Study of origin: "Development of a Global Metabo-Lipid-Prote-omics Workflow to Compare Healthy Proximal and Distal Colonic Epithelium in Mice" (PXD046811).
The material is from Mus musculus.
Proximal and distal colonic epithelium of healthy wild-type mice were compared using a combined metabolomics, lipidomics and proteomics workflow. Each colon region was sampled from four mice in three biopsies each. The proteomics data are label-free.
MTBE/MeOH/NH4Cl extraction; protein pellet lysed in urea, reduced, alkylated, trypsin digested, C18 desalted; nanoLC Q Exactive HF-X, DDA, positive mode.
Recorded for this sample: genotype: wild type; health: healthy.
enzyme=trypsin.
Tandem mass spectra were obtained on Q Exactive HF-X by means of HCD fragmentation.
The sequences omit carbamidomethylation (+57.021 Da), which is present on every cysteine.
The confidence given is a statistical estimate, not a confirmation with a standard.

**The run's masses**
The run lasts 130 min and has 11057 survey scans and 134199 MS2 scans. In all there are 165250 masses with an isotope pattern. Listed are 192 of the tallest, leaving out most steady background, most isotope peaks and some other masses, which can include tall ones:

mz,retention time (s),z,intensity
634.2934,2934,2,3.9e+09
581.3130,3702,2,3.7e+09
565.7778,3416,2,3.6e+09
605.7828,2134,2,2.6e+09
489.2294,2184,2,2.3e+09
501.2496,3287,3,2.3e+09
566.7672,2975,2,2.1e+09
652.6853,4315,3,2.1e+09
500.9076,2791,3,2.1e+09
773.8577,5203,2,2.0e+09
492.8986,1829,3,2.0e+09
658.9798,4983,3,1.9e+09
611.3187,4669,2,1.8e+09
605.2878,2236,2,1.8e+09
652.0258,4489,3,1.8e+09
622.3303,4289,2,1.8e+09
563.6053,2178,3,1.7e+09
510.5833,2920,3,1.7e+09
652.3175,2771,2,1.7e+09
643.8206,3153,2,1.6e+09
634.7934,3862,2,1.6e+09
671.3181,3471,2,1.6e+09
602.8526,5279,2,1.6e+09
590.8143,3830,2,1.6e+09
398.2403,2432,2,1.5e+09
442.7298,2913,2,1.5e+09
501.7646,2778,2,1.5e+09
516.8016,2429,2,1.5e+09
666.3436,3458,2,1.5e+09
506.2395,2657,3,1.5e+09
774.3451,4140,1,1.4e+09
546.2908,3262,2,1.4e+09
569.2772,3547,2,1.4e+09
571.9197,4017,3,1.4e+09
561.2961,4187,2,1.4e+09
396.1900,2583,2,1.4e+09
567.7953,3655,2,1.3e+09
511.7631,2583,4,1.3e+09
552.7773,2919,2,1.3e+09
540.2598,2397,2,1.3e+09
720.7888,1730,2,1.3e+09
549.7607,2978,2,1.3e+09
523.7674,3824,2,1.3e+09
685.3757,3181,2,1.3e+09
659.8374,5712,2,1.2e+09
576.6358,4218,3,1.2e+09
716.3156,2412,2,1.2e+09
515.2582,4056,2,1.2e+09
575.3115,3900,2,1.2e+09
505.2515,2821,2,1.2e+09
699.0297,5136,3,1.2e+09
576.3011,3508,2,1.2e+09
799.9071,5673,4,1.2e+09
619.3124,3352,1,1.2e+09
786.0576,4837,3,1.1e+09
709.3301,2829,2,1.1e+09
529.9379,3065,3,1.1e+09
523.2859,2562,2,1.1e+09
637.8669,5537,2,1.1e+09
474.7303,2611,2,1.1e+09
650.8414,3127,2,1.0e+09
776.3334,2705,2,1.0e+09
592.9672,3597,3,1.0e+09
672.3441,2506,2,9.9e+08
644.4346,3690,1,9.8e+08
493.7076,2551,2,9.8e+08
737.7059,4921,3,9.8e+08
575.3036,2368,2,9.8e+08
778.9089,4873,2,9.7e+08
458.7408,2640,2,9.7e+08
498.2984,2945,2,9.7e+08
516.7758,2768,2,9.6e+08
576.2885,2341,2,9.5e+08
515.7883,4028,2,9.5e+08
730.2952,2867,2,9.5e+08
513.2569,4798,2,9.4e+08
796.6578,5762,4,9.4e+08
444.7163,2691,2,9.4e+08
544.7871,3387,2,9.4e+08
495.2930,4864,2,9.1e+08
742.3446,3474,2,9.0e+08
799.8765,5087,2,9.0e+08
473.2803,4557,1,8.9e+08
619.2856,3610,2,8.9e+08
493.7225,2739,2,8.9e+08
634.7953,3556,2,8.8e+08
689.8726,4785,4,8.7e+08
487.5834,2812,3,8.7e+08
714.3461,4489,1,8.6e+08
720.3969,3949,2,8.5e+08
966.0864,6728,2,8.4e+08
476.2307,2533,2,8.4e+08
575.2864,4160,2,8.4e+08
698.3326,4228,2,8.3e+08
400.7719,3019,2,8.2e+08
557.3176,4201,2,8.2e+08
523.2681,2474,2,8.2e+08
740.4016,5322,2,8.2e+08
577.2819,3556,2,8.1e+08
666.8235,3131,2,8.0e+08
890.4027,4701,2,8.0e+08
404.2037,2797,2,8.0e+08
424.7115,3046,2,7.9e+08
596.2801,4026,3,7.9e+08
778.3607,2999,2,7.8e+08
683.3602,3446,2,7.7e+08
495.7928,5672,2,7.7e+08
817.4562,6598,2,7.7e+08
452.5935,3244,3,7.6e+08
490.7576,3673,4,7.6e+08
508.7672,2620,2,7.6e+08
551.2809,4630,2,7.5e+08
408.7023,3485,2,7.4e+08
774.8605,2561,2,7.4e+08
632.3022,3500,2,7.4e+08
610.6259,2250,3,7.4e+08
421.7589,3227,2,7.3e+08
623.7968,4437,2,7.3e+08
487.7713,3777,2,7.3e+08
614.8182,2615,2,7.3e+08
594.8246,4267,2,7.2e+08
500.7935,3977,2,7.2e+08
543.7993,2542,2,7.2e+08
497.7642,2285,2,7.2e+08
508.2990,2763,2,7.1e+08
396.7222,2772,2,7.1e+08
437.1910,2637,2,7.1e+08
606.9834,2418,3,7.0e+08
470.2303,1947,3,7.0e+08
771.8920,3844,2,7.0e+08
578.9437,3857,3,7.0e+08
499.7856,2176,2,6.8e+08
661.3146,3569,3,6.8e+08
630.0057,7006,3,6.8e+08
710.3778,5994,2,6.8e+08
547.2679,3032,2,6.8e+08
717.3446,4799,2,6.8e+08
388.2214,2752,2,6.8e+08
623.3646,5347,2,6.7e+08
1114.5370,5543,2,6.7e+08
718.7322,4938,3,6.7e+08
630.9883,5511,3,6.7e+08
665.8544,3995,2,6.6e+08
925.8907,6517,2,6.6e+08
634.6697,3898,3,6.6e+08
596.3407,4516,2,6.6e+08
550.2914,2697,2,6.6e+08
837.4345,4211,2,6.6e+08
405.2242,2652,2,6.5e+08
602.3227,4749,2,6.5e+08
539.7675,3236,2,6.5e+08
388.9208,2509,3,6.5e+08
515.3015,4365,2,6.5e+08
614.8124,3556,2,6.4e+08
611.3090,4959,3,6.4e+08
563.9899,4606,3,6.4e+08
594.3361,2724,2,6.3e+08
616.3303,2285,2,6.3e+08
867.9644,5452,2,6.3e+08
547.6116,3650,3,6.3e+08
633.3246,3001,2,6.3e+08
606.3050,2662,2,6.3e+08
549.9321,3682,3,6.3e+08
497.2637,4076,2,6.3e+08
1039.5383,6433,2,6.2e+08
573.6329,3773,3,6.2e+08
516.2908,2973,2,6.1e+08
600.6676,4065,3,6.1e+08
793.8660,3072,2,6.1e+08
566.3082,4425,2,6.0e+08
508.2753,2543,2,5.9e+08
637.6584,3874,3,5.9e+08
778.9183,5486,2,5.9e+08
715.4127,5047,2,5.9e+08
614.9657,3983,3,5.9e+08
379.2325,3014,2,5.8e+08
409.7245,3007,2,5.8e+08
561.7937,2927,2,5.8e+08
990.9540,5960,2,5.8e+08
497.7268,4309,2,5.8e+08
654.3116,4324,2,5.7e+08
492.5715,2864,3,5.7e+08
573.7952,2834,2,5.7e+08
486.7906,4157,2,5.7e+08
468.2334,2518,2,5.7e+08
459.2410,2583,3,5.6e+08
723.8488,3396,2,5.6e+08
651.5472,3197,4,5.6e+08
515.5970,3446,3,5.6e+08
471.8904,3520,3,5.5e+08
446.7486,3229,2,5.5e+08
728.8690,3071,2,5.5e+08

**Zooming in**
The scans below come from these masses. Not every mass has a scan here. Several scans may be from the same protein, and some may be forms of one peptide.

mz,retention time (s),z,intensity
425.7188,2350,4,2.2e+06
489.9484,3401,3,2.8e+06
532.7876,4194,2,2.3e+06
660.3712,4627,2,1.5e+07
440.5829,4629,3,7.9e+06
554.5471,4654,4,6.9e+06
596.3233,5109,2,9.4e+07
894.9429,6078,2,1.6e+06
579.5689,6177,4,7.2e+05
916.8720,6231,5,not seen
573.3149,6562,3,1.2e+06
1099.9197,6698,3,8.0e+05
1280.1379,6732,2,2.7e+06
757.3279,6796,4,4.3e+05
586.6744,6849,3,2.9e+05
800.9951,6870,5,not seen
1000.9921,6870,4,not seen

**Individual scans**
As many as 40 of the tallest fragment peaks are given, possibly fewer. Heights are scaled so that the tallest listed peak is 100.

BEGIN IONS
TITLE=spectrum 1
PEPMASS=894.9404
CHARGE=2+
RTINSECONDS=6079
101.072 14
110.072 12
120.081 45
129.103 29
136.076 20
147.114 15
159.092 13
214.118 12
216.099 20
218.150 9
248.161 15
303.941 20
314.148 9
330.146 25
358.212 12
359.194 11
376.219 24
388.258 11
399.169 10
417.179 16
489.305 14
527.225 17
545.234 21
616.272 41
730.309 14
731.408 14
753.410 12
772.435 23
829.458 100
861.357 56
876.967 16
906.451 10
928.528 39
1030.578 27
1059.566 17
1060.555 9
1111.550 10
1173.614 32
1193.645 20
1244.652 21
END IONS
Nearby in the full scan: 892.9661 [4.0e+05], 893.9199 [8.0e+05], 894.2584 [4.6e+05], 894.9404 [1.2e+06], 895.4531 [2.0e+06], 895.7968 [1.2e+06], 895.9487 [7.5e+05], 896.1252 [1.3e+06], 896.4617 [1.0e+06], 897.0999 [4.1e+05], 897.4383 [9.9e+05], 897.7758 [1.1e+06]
Fragment matches: {"147.114": "y1", "248.161": "y2", "376.219": "y3", "489.305": "y4", "772.435": "y6", "829.458": "y7", "928.528": "y8", "1059.566": "y9", "1173.614": "y10", "1244.652": "y11", "330.146": "b3", "417.179": "b4", "545.234": "b5", "616.272": "b6", "730.309": "b7", "861.357": "b8", "129.103": "y1-H2O", "358.212": "y3-H2O", "359.194": "y3-NH3", "399.169": "b4-H2O", "527.225": "b5-H2O", "216.099": "internal SQ", "314.148": "internal QAN", "101.072": "imm. Q", "120.081": "imm. F", "159.092": "imm. W"}
Best match: (pyro)-QFASQANMVGPWIQTK (prob. 99%)
Protein: Alpha-actinin-4 (Actn4, P57780)
Apparently also in the isolation window: QIHNFISTSTFSQYTVVDDIAVAK/3 at m/z 895.45, with y2 218.150, y4 388.258, b6 753.410, y10 1030.578, y11 1193.645

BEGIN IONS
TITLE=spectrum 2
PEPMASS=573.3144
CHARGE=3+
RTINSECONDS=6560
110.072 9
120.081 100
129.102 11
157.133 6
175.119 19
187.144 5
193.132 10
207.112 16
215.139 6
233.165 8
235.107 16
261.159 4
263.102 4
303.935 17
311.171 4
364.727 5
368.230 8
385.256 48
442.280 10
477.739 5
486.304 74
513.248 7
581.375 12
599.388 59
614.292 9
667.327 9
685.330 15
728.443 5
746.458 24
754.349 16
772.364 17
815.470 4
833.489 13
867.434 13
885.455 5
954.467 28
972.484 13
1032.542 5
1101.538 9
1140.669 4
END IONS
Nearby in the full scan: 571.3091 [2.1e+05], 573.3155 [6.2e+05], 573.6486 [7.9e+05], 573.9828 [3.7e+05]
Fragment matches: {"175.119": "y1", "385.256": "y3", "193.132": "y3^2+", "486.304": "y4", "599.388": "y5", "746.458": "y6", "833.489": "y7", "263.102": "b2", "513.248": "b4", "614.292": "b5", "685.330": "b6", "772.364": "b7", "885.455": "b8", "972.484": "b9", "368.230": "y3-NH3", "581.375": "y5-H2O", "728.443": "y6-H2O", "364.727": "y6-H2O^2+", "667.327": "b6-H2O", "754.349": "b7-H2O", "867.434": "b8-H2O", "954.467": "b9-H2O", "477.739": "b9-H2O^2+", "1101.538": "b10-H2O", "235.107": "a2", "187.144": "internal LT-CO", "215.139": "internal LT", "233.165": "internal FI-CO", "261.159": "internal FI", "110.072": "imm. H", "120.081": "imm. F"}
Best match: DFIHTASLSFLTPLR (prob. 99%)
Protein: Endophilin-B2 (Sh3glb2, Q8R3V5)

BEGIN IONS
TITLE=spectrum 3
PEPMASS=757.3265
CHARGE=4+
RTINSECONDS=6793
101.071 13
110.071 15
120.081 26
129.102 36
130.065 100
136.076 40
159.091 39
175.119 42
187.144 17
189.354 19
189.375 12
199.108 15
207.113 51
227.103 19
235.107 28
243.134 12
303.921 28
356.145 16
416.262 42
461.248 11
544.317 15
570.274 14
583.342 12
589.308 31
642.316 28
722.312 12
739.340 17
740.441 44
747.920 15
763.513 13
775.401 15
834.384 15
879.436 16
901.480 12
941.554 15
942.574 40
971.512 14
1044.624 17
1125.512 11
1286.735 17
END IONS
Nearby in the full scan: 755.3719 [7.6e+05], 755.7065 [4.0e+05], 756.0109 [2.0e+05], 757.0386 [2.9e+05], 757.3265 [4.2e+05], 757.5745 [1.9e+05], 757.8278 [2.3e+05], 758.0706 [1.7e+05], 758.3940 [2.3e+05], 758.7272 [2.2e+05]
Fragment matches: -
Best match: unidentified

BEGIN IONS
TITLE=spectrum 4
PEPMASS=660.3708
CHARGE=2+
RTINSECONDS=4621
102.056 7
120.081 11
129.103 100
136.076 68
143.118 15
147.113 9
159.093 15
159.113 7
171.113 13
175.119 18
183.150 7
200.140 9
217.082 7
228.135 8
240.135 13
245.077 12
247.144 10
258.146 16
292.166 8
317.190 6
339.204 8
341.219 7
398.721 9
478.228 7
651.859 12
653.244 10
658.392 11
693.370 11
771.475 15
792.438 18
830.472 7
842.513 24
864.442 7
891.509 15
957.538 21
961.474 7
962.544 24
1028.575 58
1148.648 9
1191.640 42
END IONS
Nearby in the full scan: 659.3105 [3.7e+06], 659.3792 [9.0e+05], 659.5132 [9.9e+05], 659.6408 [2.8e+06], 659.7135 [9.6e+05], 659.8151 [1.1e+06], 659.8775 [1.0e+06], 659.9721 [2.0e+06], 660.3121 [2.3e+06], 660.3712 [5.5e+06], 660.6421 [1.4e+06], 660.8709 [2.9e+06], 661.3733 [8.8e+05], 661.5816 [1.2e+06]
Fragment matches: {"175.119": "y1", "658.392": "y5", "771.475": "y6", "842.513": "y7", "957.538": "y8", "1028.575": "y9", "1191.640": "y10", "292.166": "b2", "478.228": "b4", "651.859": "precursor-NH3^2+", "102.056": "imm. E", "136.076": "imm. Y"}
Best match: KYADALQEIIR (prob. 99%)
Protein: Sulfide:quinone oxidoreductase, mitochondrial (Sqor, Q9R112)

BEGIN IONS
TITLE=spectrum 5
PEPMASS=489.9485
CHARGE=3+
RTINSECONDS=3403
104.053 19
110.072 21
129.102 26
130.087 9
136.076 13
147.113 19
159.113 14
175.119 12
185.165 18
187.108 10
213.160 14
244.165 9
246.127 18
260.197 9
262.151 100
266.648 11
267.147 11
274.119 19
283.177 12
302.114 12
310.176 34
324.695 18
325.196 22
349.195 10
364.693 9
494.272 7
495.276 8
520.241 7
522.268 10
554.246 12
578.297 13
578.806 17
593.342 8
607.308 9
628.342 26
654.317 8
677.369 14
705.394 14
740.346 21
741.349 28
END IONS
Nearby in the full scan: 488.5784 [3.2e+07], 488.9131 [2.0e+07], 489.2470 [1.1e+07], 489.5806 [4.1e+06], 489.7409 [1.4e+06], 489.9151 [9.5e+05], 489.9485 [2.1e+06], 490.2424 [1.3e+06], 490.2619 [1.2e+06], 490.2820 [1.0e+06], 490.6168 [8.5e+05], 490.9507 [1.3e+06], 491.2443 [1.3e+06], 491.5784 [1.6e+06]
Fragment matches: {"175.119": "y1", "364.693": "y6^2+", "522.268": "y9^2+", "578.806": "y10^2+", "628.342": "y11^2+", "213.160": "b2", "185.165": "a2"}
Best match: VLVIVTDGRPQDR (prob. 90%)
Protein: Matrilin-4 (Matn4, O89029)

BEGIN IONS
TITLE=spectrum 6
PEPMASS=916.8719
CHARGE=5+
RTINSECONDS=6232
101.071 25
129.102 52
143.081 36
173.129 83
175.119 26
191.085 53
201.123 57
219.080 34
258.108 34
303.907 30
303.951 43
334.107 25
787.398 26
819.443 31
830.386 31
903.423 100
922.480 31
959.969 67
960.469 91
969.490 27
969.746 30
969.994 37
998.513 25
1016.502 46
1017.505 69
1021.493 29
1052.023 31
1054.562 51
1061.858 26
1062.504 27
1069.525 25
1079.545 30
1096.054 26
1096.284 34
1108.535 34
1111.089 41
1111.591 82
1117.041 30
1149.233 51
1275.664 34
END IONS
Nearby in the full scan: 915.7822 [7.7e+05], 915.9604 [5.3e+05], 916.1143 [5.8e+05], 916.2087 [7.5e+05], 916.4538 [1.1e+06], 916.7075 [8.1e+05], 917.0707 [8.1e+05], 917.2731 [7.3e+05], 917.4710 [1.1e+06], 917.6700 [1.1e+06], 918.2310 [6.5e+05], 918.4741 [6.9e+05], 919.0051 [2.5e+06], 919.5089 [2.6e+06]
Fragment matches: {"175.119": "y1", "903.423": "y14^2+", "959.969": "y15^2+", "1016.502": "y16^2+", "1052.023": "y17^2+", "787.398": "y19^3+", "1079.545": "y26^3+", "201.123": "b2", "1054.562": "b18^2+", "1111.089": "b19^2+", "173.129": "a2", "101.071": "imm. Q", "960.469": "y15^2+ 13C", "1111.591": "b19^2+ 13C"}
Best match: SIVDYKPSLDLLEQQHQLIQEALIFDNKHTNYTMEHIR (prob. 60%)
Protein: Alpha-actinin-4 (Actn4, P57780), if the peptide is right

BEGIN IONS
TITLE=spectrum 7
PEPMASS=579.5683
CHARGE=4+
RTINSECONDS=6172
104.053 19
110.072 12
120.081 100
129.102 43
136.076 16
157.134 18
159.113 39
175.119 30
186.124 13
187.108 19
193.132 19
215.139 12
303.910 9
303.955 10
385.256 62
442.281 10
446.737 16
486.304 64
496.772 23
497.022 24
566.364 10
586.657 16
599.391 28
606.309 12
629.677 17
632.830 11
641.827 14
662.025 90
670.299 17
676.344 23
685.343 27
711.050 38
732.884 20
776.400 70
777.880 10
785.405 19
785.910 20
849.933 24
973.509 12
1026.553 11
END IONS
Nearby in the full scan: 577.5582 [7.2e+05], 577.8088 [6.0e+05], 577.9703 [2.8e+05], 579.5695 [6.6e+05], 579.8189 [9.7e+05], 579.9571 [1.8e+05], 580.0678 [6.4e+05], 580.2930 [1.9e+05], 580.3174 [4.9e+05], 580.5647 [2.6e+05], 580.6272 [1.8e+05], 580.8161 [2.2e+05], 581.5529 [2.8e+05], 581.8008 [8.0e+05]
Relative to scan 2, this peptide measures about 597.32 Da heavier. Shared peaks include scan 2's y1, y3, y3^2+, y4 and y5.
Fragment matches: {"175.119": "y1", "385.256": "y3", "193.132": "y3^2+", "486.304": "y4", "599.391": "y5", "973.509": "b9", "606.309": "b11^2+", "641.827": "b12^2+", "685.343": "b13^2+", "785.405": "b15^2+", "632.830": "b12-H2O^2+", "676.344": "b13-H2O^2+", "732.884": "b14-H2O^2+", "776.400": "b15-H2O^2+", "849.933": "b16-H2O^2+", "215.139": "internal LT", "110.072": "imm. H", "120.081": "imm. F", "785.910": "b15^2+ 13C"}
Best match: LGAAERDFIHTASLSFLTPLR (prob. 90%)
Protein: Endophilin-B2 (Sh3glb2, Q8R3V5)

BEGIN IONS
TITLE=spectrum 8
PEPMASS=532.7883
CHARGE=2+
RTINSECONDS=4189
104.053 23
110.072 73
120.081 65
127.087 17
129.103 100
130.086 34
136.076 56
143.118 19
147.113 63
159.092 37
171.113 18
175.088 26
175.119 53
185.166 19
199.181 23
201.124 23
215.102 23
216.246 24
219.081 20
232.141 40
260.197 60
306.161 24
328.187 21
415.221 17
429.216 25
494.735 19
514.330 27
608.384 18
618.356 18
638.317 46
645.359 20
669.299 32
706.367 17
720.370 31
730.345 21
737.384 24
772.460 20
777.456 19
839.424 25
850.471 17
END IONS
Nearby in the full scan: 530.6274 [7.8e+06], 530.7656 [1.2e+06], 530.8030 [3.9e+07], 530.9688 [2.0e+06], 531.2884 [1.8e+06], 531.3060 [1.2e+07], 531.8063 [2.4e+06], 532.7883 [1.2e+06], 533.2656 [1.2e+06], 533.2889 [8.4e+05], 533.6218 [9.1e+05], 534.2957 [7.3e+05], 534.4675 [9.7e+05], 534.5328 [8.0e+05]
Fragment matches: {"147.113": "y1", "638.317": "y6", "737.384": "y7", "850.471": "y8", "215.102": "b2", "328.187": "b3", "129.103": "y1-H2O", "130.086": "y1-NH3", "104.053": "imm. M"}
Best match: VDLVTMATSK (prob. 90%)
Protein: Glutamine-dependent NAD(+) synthetase (Nadsyn1, Q711T7)

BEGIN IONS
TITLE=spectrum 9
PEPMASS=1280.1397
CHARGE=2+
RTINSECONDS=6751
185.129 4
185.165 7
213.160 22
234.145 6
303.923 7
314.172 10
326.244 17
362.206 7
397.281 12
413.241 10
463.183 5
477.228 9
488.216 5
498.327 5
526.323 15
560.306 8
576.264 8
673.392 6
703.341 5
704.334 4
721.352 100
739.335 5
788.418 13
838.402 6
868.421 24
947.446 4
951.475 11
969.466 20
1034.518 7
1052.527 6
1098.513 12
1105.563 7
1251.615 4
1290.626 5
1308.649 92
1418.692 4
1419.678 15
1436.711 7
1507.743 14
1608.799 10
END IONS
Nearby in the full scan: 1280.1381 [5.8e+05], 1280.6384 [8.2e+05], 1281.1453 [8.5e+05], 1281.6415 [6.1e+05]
Fragment matches: {"234.145": "y2", "362.206": "y3", "477.228": "y4", "721.352": "y6", "868.421": "y7", "969.466": "y8", "1098.513": "y9", "1308.649": "y11", "1436.711": "y12", "1507.743": "y13", "1608.799": "y14", "213.160": "b2", "326.244": "b3", "397.281": "b4", "526.323": "b5", "673.392": "b6", "788.418": "b7", "951.475": "b8", "1052.527": "b9", "1251.615": "b11", "703.341": "y6-H2O", "1290.626": "y11-H2O", "1418.692": "y12-H2O", "1419.678": "y12-NH3", "1034.518": "b9-H2O", "1105.563": "b10-H2O", "185.165": "a2", "498.327": "a5", "185.129": "internal LA", "314.172": "internal LAE", "463.183": "internal AEFD", "488.216": "internal PFDQ"}
Best match: VILAEFDYTAQPLETFPFDQSK (prob. 99%)
Protein: Sulfide:quinone oxidoreductase, mitochondrial (Sqor, Q9R112)

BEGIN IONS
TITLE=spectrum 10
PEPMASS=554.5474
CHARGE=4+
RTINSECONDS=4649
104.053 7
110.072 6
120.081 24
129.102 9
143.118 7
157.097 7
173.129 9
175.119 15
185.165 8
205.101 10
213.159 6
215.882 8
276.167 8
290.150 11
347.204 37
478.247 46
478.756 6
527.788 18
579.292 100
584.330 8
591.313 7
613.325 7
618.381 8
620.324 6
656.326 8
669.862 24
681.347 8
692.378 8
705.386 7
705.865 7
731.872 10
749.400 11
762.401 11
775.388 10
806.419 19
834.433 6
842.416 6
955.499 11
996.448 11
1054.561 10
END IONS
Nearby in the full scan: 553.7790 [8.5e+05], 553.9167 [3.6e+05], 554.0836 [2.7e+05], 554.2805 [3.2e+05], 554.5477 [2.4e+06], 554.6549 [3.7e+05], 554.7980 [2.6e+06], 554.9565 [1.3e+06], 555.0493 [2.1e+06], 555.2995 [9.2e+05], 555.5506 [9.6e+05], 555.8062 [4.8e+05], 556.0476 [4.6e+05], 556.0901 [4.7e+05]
Fragment matches: {"175.119": "y1", "276.167": "y2", "347.204": "y3", "478.247": "y4", "579.292": "y5", "290.150": "y5^2+", "692.378": "y6", "749.400": "y7", "806.419": "y8", "842.416": "b7", "955.499": "b8", "1054.561": "b9", "527.788": "b9^2+", "584.330": "b10^2+", "669.862": "b13^2+", "705.386": "b14^2+", "762.401": "b16^2+", "185.165": "internal VL-CO", "213.159": "internal VL", "104.053": "imm. M", "110.072": "imm. H"}
Best match: AKNHYEVLVLGGGAGGITMATR (prob. 99%)
Protein: Sulfide:quinone oxidoreductase, mitochondrial (Sqor, Q9R112)

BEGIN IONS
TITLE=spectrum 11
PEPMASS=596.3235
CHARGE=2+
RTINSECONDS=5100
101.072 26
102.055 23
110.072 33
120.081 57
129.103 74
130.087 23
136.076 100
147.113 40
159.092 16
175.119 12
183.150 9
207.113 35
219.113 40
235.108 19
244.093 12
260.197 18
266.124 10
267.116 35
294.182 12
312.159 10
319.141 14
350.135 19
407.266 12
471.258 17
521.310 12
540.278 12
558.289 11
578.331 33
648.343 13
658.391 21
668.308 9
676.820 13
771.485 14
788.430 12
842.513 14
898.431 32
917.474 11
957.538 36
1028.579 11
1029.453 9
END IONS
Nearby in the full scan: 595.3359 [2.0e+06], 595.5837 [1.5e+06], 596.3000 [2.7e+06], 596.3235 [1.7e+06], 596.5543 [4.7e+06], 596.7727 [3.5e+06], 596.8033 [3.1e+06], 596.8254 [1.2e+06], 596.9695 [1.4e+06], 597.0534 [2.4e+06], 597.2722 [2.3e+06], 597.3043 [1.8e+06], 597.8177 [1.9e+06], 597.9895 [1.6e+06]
Relative to scan 4, the neutral mass is about 128.09 Da lighter. Shared peaks include that scan's y1, y5, y6, y7, y8 and y9. Moved by the same mass: scan 4's b4 to 350.135 (b3 here).
Fragment matches: {"175.119": "y1", "658.391": "y5", "771.485": "y6", "842.513": "y7", "957.538": "y8", "1028.579": "y9", "235.108": "b2", "350.135": "b3", "207.113": "a2", "101.072": "imm. Q", "102.055": "imm. E", "136.076": "imm. Y"}
Best match: YADALQEIIR (prob. 99%)
Protein: Sulfide:quinone oxidoreductase, mitochondrial (Sqor, Q9R112)

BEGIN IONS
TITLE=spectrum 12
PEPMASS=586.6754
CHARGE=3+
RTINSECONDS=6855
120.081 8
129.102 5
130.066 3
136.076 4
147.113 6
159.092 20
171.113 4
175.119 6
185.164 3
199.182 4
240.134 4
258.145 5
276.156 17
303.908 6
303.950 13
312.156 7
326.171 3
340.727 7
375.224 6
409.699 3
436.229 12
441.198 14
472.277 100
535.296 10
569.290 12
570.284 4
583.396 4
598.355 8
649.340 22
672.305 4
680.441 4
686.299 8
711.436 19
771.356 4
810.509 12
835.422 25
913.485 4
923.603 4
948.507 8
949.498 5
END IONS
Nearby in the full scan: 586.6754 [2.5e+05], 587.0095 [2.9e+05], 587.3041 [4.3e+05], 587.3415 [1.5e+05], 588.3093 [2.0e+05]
Fragment matches: {"175.119": "y1", "436.229": "y3", "535.296": "y4", "649.340": "y5", "835.422": "y6", "948.507": "y7", "598.355": "b6", "711.436": "b7", "810.509": "b8", "923.603": "b9", "409.699": "y6-NH3^2+", "326.171": "b3-NH3", "120.081": "imm. F", "159.092": "imm. W"}
Best match: DKVVVGIVLWNVFNR (prob. 99%)
Protein: Apoptosis-inducing factor 1, mitochondrial (Aifm1, Q9Z0X1)

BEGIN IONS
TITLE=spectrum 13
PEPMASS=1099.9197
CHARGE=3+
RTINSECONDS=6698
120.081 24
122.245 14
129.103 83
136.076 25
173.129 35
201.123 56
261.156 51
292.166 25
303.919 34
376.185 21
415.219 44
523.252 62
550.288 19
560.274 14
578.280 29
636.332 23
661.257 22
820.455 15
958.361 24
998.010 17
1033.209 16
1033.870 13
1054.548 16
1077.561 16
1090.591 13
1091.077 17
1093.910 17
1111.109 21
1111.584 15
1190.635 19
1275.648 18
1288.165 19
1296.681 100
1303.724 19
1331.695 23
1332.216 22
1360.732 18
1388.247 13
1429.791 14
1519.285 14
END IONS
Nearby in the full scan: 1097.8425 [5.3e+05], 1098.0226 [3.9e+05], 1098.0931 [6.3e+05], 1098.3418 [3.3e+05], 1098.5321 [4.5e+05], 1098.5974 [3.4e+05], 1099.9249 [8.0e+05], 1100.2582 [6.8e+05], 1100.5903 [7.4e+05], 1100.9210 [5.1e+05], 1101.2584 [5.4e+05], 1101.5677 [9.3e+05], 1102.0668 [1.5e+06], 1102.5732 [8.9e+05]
Fragment matches: {"261.156": "y2", "376.185": "y3", "523.252": "y4", "636.332": "y5", "820.455": "y7", "1077.561": "y9", "1190.635": "y10", "1303.724": "y11", "1090.591": "y18^2+", "1296.681": "y22^2+", "1360.732": "y23^2+", "1033.209": "y26^3+", "201.123": "b2", "415.219": "b4", "578.280": "b5", "998.010": "b17^2+", "1054.548": "b18^2+", "1111.109": "b19^2+", "1331.695": "b23^2+", "1388.247": "b24^2+", "1519.285": "b26^2+", "129.103": "y1-H2O", "1288.165": "y22-NH3^2+", "560.274": "b5-H2O", "173.129": "a2", "550.288": "a5", "1093.910": "precursor-H2O^3+", "292.166": "internal YK", "120.081": "imm. F", "136.076": "imm. Y"}
Best match: SIVDYKPSLDLLEQQHQLIQEALIFDNK (prob. 90%)
Protein: Alpha-actinin-4 (Actn4, P57780)

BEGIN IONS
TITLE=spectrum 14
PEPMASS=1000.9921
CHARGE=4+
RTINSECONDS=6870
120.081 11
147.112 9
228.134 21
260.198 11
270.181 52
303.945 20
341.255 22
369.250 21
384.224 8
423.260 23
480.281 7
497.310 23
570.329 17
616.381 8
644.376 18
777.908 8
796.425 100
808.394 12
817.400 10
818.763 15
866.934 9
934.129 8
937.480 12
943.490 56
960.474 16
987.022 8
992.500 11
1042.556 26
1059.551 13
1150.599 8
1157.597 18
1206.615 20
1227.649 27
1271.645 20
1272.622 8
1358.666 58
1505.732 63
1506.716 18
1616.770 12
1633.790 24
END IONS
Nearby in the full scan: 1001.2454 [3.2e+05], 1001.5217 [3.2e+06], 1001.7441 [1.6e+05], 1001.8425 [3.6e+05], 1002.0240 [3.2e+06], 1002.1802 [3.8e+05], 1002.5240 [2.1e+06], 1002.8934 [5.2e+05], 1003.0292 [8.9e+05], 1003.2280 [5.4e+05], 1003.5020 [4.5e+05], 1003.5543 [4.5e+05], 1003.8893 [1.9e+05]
Fragment matches: {"147.112": "y1", "260.198": "y2", "866.934": "y15^2+", "960.474": "b17^2+", "1157.597": "y20-H2O^2+", "120.081": "imm. F"}
Best match: AVEEELREIASEPSELHVSYSPDFSTMTHLLENLK (prob. 60%)
Protein: Matrilin-4 (Matn4, O89029), if the peptide is right
Apparently also in the isolation window: IGVVQFSNDVFPEFYLK/2 at m/z 1001.52, with b3 270.181, b4 369.250, y3 423.260, b5 497.310, y4 570.329, b6 644.376, y6 796.425, y7 943.490, y8 1042.556, b10 1059.551, b11 1206.615, y11 1358.666, y12 1505.732, y13 1633.790

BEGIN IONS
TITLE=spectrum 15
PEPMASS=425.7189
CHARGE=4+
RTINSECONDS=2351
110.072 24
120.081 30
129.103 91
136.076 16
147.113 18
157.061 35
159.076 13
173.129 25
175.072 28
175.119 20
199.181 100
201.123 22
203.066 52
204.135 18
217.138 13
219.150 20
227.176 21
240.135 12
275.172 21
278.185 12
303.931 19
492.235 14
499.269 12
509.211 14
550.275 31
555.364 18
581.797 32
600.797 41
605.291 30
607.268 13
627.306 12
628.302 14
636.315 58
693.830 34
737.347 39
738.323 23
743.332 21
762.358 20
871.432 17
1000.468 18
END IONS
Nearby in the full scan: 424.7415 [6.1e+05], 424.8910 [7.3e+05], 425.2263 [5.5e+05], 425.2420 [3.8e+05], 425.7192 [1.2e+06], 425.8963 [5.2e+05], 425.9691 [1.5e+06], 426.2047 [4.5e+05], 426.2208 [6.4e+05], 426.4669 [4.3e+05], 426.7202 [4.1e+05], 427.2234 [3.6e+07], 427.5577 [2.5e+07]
Fragment matches: {"147.113": "y1", "204.135": "y2", "275.172": "y3", "499.269": "y5", "628.302": "y6", "743.332": "y7", "871.432": "y8", "1000.468": "y9", "550.275": "y10^2+", "600.797": "y11^2+", "636.315": "y12^2+", "693.830": "y13^2+", "737.347": "y14^2+", "227.176": "b2", "129.103": "y1-H2O", "627.306": "y12-H2O^2+", "199.181": "a2", "173.129": "internal LS-CO", "175.072": "internal SD-CO", "201.123": "internal LS", "203.066": "internal SD", "110.072": "imm. H"}
Best match: LLSDATVEKDESHAGK (prob. 99%)
Protein: Protein FAM50A (Fam50a, Q9WV03)

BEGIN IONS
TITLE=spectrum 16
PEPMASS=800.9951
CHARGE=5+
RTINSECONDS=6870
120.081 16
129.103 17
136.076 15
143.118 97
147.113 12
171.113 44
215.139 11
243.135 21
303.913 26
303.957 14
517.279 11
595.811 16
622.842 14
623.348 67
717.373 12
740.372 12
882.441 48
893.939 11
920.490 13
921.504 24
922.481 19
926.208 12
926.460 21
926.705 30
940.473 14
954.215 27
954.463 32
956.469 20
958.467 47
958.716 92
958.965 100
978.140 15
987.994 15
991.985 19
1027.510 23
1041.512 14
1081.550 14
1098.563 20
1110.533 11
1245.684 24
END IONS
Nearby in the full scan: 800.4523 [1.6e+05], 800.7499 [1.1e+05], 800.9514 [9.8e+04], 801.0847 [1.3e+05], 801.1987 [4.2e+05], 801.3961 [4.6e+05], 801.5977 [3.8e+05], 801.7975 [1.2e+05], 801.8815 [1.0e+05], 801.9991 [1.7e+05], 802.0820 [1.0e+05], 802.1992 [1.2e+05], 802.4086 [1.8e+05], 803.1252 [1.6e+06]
Fragment matches: {"147.113": "y1", "717.373": "y12^2+", "991.985": "y17^2+", "1041.512": "y18^2+", "740.372": "y19^3+", "882.441": "y23^3+", "954.463": "y25^3+", "978.140": "y26^3+", "171.113": "b2", "956.469": "b8", "129.103": "y1-H2O", "243.135": "y4-H2O^2+", "143.118": "a2", "120.081": "imm. F", "136.076": "imm. Y"}
Best match: AVEEELREIASEPSELHVSYSPDFSTMTHLLENLK (prob. 90%)
Protein: Matrilin-4 (Matn4, O89029)

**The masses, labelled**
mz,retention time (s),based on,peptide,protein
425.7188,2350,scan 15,LLSDATVEKDESHAGK,Fam50a
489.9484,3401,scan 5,VLVIVTDGRPQDR,Matn4
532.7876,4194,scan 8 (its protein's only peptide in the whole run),VDLVTMATSK,Nadsyn1 (rests on one peptide)
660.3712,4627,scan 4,KYADALQEIIR,Sqor
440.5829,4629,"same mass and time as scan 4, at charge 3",KYADALQEIIR,Sqor
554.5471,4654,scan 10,AKNHYEVLVLGGGAGGITMATR,Sqor
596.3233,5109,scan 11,YADALQEIIR,Sqor
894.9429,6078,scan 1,(pyro)-QFASQANMVGPWIQTK,Actn4
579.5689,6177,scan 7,LGAAERDFIHTASLSFLTPLR,Sh3glb2
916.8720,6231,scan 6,SIVDYKPSLDLLEQQHQLIQEALIFDNKHTNYTMEHIR (uncertain),"Actn4, if the peptide is right"
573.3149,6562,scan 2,DFIHTASLSFLTPLR,Sh3glb2
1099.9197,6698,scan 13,SIVDYKPSLDLLEQQHQLIQEALIFDNK,Actn4
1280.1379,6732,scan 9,VILAEFDYTAQPLETFPFDQSK,Sqor
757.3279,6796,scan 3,unassigned,-
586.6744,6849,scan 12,DKVVVGIVLWNVFNR,Aifm1
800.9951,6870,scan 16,AVEEELREIASEPSELHVSYSPDFSTMTHLLENLK,Matn4
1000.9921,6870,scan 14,AVEEELREIASEPSELHVSYSPDFSTMTHLLENLK (uncertain),"Matn4, if the peptide is right"

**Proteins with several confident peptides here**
- Scans 1 and 13: 2 peptides of Alpha-actinin-4 (Actn4, P57780). These scans cover residues 654-669 and 697-724 of its 912 residues. Scan 6 may belong here too.
- Scans 2 and 7: 2 peptides of Endophilin-B2 (Sh3glb2, Q8R3V5). These scans cover residues 125-145 of its 400 residues.
- Scans 4, 9, 10 and 11: 4 peptides of Sulfide:quinone oxidoreductase, mitochondrial (Sqor, Q9R112). These scans cover residues 40-61, 241-251 and 388-409 of its 450 residues.
- Scans 5 and 16: 2 peptides of Matrilin-4 (Matn4, O89029). These scans cover residues 143-155 and 530-564 of its 624 residues. Scan 14 may belong here too.